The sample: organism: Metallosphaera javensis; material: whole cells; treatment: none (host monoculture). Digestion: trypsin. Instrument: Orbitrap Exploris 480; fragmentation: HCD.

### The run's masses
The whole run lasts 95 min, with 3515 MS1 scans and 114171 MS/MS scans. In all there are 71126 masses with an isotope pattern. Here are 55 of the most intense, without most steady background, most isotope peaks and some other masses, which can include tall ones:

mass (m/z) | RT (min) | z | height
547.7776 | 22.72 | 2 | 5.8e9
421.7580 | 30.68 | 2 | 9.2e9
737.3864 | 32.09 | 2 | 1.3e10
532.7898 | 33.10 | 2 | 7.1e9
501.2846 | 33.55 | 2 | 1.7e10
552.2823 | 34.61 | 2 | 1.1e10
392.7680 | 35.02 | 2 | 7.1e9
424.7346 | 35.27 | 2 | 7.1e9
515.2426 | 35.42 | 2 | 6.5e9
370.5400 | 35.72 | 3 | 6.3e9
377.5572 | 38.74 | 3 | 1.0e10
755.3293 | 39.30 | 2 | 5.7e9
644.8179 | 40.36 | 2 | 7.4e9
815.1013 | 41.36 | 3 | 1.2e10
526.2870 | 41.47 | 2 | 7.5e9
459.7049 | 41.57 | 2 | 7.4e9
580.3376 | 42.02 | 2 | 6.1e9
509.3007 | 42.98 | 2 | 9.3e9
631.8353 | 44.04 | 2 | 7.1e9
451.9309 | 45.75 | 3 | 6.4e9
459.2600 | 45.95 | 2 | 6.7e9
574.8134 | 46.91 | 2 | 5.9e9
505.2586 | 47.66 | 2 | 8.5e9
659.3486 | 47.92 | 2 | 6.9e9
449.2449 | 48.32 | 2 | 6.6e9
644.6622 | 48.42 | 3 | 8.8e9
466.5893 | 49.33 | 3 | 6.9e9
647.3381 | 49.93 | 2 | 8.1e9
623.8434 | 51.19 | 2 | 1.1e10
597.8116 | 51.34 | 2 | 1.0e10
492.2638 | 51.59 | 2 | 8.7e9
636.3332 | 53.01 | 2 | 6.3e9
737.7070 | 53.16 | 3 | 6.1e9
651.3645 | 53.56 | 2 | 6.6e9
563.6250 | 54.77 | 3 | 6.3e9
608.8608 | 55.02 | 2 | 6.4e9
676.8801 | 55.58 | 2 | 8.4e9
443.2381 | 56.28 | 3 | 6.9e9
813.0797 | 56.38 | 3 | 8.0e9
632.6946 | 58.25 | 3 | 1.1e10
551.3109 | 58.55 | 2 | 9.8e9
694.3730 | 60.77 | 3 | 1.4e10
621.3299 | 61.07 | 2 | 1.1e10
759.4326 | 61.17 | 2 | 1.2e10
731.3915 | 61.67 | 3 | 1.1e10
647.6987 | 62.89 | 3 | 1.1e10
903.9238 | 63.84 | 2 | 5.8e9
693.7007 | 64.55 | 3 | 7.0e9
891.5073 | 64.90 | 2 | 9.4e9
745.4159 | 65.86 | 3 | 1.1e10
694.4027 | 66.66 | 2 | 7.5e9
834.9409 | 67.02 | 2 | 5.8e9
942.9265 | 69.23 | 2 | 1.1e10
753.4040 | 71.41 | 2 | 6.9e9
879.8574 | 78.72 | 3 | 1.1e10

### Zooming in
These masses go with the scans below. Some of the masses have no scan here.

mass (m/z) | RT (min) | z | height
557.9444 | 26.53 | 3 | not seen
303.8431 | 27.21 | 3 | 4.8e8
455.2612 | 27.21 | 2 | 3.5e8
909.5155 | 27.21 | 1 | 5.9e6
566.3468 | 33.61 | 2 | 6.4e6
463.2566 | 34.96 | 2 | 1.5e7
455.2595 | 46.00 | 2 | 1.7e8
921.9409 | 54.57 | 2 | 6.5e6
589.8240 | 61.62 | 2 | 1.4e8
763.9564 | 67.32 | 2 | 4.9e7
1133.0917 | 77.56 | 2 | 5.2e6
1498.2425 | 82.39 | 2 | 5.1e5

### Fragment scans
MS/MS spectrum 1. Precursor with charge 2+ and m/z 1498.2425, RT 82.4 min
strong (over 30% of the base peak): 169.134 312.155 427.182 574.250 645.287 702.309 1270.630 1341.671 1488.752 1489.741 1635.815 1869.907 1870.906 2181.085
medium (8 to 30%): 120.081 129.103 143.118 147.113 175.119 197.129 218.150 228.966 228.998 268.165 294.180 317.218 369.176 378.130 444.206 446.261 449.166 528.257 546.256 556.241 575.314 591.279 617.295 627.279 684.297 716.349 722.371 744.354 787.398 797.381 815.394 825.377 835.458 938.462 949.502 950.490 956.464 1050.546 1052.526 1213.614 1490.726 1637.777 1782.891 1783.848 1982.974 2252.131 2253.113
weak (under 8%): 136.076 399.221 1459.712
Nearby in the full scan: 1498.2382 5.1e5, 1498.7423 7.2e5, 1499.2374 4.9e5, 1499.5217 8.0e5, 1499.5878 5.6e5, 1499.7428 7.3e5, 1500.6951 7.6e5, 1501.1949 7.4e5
Ion assignments: 427.182 is int(PVDD), 312.155 is int(PVD), 645.287 is int(PVDDFA), 2181.085 is y19, 1270.630 is y11, 1870.906 is y16+i, 169.134 is int(PV-28), 1341.671 is y12, 1489.741 is precursor-17(2+), 574.250 is int(PVDDF), 1488.752 is y13, 1869.907 is y16, 1635.815 is y14, 1050.546 is y9, 787.398 is a8, 722.371 is y6, 197.129 is int(PV), 1782.891 is b17, 815.394 is b8, 949.502 is y8, 449.166 is int(DDFA), 120.081 is immonium F, 446.261 is y4, 218.150 is y2, 1213.614 is b12, 268.165 is b3, 835.458 is y7, 378.130 is int(DDF), 744.354 is b7, 797.381 is b8-18, 317.218 is y3, 129.103 is y1-18, 2252.131 is y20, 143.118 is a2, 147.113 is y1, 1982.974 is y17, 399.221 is int(PTLS), 136.076 is immonium Y
Candidates, best first:
1. GIPVDDFAPTLSFFFAGYTNLFEEVAK (prob. 0.99)

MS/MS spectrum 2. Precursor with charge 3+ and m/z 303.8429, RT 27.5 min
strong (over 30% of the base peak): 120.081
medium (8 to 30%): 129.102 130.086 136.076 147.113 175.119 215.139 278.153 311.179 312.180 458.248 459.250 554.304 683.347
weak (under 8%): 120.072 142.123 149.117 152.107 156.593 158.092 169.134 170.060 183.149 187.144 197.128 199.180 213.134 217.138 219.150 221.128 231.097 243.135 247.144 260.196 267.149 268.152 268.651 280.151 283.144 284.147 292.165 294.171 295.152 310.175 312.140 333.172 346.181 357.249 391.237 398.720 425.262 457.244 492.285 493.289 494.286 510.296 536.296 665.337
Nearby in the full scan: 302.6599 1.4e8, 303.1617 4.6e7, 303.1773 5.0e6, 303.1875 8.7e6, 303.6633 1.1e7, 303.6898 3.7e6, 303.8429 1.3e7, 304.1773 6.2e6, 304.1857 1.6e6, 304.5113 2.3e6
Ion assignments: 147.113 is y1, 129.102 is y1-18, 130.086 is y1-17, 683.347 is y5, 278.153 is y2, 136.076 is immonium Y, 333.172 is y5-18(2+), 199.180 is a2, 391.237 is y3, 665.337 is y5-18, 398.720 is y6(2+)
Candidates, best first:
1. ILYELMK (prob. 0.95)

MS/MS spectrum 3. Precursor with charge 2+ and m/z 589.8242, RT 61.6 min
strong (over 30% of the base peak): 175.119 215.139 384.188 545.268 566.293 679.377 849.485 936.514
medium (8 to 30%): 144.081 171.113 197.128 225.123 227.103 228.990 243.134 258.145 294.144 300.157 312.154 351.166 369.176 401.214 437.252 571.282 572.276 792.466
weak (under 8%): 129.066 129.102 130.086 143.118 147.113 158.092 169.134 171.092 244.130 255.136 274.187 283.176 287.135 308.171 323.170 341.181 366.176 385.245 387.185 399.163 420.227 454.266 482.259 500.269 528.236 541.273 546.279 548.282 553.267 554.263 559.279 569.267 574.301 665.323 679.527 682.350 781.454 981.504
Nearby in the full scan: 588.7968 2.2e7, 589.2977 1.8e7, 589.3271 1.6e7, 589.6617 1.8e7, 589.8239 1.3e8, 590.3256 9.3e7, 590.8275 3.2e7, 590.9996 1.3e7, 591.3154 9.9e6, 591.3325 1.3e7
Ion assignments: 936.514 is y8, 215.139 is a2, 679.377 is y5, 175.119 is y1, 566.293 is y4, 849.485 is y7, 437.252 is y3, 243.134 is b2, 369.176 is b4-18, 225.123 is b2-18, 792.466 is y6, 258.145 is int(LSG), 312.154 is b3-18, 171.113 is int(GL), 274.187 is y2, 482.259 is b5-18, 143.118 is int(GL-28), 548.282 is y4-18, 387.185 is b4, 158.092 is y1-17, 420.227 is y3-17, 500.269 is b5
Candidates, best first:
1. ELSGLLEYVR (prob. 0.99)

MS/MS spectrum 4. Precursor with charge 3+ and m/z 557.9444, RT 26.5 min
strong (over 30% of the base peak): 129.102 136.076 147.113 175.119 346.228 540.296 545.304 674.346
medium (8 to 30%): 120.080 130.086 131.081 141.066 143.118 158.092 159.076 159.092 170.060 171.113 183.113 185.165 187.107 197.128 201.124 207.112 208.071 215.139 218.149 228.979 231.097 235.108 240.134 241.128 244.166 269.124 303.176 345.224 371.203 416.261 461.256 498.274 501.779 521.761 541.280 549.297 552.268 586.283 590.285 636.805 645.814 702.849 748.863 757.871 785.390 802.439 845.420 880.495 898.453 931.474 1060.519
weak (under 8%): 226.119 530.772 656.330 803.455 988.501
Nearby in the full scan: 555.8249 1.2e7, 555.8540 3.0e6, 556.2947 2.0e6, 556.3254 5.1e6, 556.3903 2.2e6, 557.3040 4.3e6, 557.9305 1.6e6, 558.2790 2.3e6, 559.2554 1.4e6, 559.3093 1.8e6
Ion assignments: 175.119 is y1, 674.346 is y5, 545.304 is y4, 141.066 is b2-18, 158.092 is y1-17, 416.261 is y3, 269.124 is b3-18, 521.761 is y8-18(2+), 802.439 is y6, 748.863 is y12-17(2+), 131.081 is a2, 931.474 is y7, 636.805 is y10(2+), 586.283 is y9(2+), 159.076 is b2, 552.268 is precursor-17(3+), 303.176 is y2, 1060.519 is y8, 656.330 is y5-18, 530.772 is y8(2+)
Candidates, best first:
1. GTQLTE[-18.0106]EEKEELQR (prob. 0.60)
2. GTQLTEE[-18.0106]EKEELQR (prob. 0.15)
3. GTQLT[-18.0106]EEEKEELQR (prob. 0.10)

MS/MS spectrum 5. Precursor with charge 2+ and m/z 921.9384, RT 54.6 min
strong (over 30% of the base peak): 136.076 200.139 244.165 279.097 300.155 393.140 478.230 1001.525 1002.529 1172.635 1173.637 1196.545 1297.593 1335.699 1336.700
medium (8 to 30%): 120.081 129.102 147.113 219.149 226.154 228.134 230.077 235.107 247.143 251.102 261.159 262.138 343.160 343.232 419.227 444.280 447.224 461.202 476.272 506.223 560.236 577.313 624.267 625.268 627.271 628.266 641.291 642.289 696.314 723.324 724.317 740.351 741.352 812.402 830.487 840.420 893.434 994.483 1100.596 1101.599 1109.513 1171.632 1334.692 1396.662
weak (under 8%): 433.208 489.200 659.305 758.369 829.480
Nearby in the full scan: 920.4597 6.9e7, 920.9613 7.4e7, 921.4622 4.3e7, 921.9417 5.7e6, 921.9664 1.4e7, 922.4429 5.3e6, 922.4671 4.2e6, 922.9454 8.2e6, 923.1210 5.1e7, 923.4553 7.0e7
Ion assignments: 1297.593 is y12, 300.155 is b3, 1196.545 is y11, 1396.662 is y13, 994.483 is y9, 129.102 is y1-18, 147.113 is y1, 893.434 is y8, 447.224 is b4, 1109.513 is y10, 120.081 is immonium F, 577.313 is y5, 476.272 is y4, 419.227 is a4, 262.138 is y2
Candidates, best first:
1. ADIFVTSDTGC[+57.0215]VTTLDK (prob. 0.90)
Another precursor seems to contribute: YDNIYAVGDSNALTVPK (2+), giving 244.165 is y2, 279.097 is b2, 343.232 is y3, 393.140 is b3, 444.280 is y4, 506.223 is b4, 829.480 is y8, 1001.525 is y10, 1100.596 is y11, 1171.632 is y12, 1334.692 is y13

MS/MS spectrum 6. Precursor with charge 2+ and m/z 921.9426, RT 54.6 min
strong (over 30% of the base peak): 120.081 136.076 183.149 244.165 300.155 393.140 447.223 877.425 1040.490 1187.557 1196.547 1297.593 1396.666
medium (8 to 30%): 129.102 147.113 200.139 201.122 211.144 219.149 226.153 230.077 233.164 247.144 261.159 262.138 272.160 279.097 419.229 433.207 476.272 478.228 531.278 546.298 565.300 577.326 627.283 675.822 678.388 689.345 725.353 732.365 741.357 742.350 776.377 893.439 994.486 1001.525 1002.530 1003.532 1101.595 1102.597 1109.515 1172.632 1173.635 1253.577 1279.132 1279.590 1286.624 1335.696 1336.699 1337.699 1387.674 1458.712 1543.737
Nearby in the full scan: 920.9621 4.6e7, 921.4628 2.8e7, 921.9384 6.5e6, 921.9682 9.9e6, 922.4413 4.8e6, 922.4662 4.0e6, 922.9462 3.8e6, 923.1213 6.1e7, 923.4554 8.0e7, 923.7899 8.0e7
Same precursor as scan 5 and at about the same time. Shared peaks include scan 5's y4, y5, y8, y9, y10, y11, y12 and y13.
Ion assignments: 1297.593 is y12, 300.155 is b3, 1196.547 is y11, 877.425 is y16-18(2+), 120.081 is immonium F, 1396.666 is y13, 447.223 is b4, 994.486 is y9, 577.326 is y5, 129.102 is y1-18, 1109.515 is y10, 893.439 is y8, 147.113 is y1, 419.229 is a4, 476.272 is y4, 262.138 is y2, 1279.590 is y12-18, 272.160 is a3, 546.298 is b5, 1543.737 is y14
Candidates, best first:
1. ADIFVTSDTGC[+57.0215]VTTLDK (prob. 0.99)

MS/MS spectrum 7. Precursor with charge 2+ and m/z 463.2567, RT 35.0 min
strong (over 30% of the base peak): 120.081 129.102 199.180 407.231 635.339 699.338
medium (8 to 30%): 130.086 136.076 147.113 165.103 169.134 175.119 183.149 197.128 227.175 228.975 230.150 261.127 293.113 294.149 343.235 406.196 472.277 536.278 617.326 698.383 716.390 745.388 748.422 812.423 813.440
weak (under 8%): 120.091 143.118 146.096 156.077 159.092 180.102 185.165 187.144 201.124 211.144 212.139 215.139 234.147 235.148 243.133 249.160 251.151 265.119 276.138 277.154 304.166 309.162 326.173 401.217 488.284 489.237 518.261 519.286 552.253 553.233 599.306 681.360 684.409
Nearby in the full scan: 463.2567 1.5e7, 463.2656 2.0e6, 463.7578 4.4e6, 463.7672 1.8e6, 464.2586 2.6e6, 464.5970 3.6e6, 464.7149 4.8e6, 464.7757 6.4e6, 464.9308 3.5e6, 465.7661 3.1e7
Against scan 2, the neutral mass is about 15.99 Da heavier. Recurring here: that scan's y1. Moved by the same mass: that scan's y2 to 294.149, y3 to 407.231, y5 to 699.338.
Ion assignments: 199.180 is a2, 635.339 is y5-64, 699.338 is y5, 407.231 is y3, 129.102 is y1-18, 294.149 is y2, 136.076 is immonium Y, 227.175 is b2, 748.422 is y6-64, 406.196 is int(LYE), 812.423 is y6, 147.113 is y1, 343.235 is y3-64, 230.150 is y2-64, 130.086 is y1-17, 536.278 is y4, 472.277 is y4-64, 518.261 is y4-18, 553.233 is int(YELM[+15.9949]), 276.138 is y2-18, 519.286 is b4
Candidates, best first:
1. ILYELM[+15.9949]K (prob. 0.99)

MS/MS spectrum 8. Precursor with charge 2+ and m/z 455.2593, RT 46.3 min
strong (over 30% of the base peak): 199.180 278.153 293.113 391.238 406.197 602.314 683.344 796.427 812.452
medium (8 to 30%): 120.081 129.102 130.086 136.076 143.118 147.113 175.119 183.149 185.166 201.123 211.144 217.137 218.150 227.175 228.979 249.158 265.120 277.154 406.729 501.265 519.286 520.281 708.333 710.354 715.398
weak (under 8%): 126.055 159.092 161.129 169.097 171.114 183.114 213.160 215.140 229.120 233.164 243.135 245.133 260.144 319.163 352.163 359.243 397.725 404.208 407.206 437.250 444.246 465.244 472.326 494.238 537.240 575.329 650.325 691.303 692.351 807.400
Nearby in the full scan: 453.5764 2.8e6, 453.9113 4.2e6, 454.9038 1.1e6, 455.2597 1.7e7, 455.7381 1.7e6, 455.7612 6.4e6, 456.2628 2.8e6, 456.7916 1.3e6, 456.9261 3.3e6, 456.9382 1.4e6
Same neutral mass as scan 2, at another charge, but 19 min later. Shared peaks include that scan's y1, y2, y3 and y5.
Ion assignments: 199.180 is a2, 683.344 is y5, 406.197 is int(LYE), 796.427 is y6, 293.113 is int(YE), 278.153 is y2, 391.238 is y3, 147.113 is y1, 136.076 is immonium Y, 227.175 is b2, 129.102 is y1-18, 520.281 is y4, 277.154 is int(LY), 217.137 is int(LM-28), 249.158 is int(LY-28), 130.086 is y1-17, 519.286 is b4, 265.120 is int(YE-28), 243.135 is int(EL), 260.144 is y2-18, 245.133 is int(LM), 215.140 is int(EL-28), 537.240 is int(YELM)
Candidates, best first:
1. ILYELMK (prob. 0.99)

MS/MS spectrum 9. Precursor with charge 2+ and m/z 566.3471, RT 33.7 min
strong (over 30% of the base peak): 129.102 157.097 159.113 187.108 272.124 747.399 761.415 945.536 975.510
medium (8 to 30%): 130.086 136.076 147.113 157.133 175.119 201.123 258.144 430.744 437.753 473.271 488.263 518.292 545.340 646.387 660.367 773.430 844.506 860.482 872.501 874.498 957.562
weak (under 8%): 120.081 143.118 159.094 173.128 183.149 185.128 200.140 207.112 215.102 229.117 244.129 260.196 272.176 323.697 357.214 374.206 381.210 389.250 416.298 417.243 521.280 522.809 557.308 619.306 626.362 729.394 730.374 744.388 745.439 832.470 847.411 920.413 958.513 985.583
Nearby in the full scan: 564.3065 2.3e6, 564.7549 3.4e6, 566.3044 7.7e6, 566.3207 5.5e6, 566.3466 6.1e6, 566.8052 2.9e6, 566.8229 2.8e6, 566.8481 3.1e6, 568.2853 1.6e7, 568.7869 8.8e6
Ion assignments: 129.102 is y1-18, 872.501 is b8, 147.113 is y1, 773.430 is b7, 130.086 is y1-17, 844.506 is a8, 260.196 is y2, 985.583 is b9, 120.081 is immonium F, 745.439 is a7, 626.362 is b6
Candidates, best first:
1. TGIRPTFVIK (prob. 0.65)

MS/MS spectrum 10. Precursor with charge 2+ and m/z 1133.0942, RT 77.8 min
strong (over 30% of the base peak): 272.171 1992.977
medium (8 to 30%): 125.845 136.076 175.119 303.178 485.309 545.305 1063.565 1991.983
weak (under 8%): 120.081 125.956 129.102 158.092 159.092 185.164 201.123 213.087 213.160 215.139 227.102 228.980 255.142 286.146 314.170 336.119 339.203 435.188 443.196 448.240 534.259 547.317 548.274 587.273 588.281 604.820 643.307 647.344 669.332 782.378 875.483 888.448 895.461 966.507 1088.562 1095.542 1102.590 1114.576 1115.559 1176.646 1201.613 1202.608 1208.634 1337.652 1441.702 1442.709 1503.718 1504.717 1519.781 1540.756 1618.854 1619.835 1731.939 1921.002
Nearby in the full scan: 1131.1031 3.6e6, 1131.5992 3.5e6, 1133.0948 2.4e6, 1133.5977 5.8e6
Ion assignments: 136.076 is immonium Y, 1063.565 is y11, 1176.646 is y12, 1519.781 is y15, 129.102 is y1-18, 435.188 is b4, 1618.854 is y16, 336.119 is b3, 875.483 is y9, 647.344 is b6, 1731.939 is y17, 534.259 is b5, 448.240 is y4
Candidates, best first:
1. GYDVVLVDDIISTGGTLVEATK (prob. 0.90)

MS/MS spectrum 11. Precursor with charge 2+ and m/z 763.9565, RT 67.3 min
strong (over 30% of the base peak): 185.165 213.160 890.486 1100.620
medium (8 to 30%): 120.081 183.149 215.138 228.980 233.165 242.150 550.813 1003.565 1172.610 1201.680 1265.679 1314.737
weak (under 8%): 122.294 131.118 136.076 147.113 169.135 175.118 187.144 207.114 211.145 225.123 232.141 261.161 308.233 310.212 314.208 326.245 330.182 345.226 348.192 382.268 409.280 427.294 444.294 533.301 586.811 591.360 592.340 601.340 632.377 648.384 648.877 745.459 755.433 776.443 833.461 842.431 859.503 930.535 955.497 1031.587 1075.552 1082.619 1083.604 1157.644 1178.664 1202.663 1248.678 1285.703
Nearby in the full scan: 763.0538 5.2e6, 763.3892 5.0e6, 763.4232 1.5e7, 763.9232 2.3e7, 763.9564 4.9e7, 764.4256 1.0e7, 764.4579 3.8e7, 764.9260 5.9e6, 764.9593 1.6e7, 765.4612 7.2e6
Ion assignments: 1100.620 is y11, 213.160 is b2, 890.486 is y9, 185.165 is a2, 550.813 is y11(2+), 120.081 is immonium F, 183.149 is int(PI-28), 1201.680 is y12, 215.138 is int(LT), 1314.737 is y13, 1003.565 is y10, 326.245 is b3, 833.461 is y8, 175.118 is y1, 211.145 is int(PI), 427.294 is b4, 187.144 is int(LT-28), 648.384 is y6, 601.340 is y12(2+), 232.141 is y2, 648.877 is y13-18(2+), 1083.604 is b11, 314.208 is int(VLT), 345.226 is y3, 776.443 is y7, 444.294 is y4, 591.360 is y5, 755.433 is precursor-17(2+), 308.233 is b3-18, 592.340 is y12-18(2+), 409.280 is b4-18
Candidates, best first:
1. LVLTPIGGQGFVIGR (prob. 0.99)
Another precursor seems to contribute: FISFTANLVSTGLR (2+), giving 261.161 is b2, 348.192 is b3, 533.301 is y5, 632.377 is y6, 745.459 is y7, 859.503 is y8, 930.535 is y9, 1031.587 is y10, 1265.679 is y12

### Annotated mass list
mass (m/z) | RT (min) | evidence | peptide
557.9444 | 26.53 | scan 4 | GTQLTE[-18.0106]EEKEELQR (site uncertain)
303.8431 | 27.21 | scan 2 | ILYELMK
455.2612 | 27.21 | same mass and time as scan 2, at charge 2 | ILYELMK
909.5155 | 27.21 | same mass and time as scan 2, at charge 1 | ILYELMK
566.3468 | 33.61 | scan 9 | TGIRPTFVIK (uncertain)
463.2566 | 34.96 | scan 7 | ILYELM[+15.9949]K
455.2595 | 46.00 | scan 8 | ILYELMK
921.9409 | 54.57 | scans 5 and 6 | ADIFVTSDTGC[+57.0215]VTTLDK
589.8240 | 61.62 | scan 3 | ELSGLLEYVR
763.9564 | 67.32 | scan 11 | LVLTPIGGQGFVIGR
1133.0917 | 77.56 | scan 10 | GYDVVLVDDIISTGGTLVEATK
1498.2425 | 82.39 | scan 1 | GIPVDDFAPTLSFFFAGYTNLFEEVAK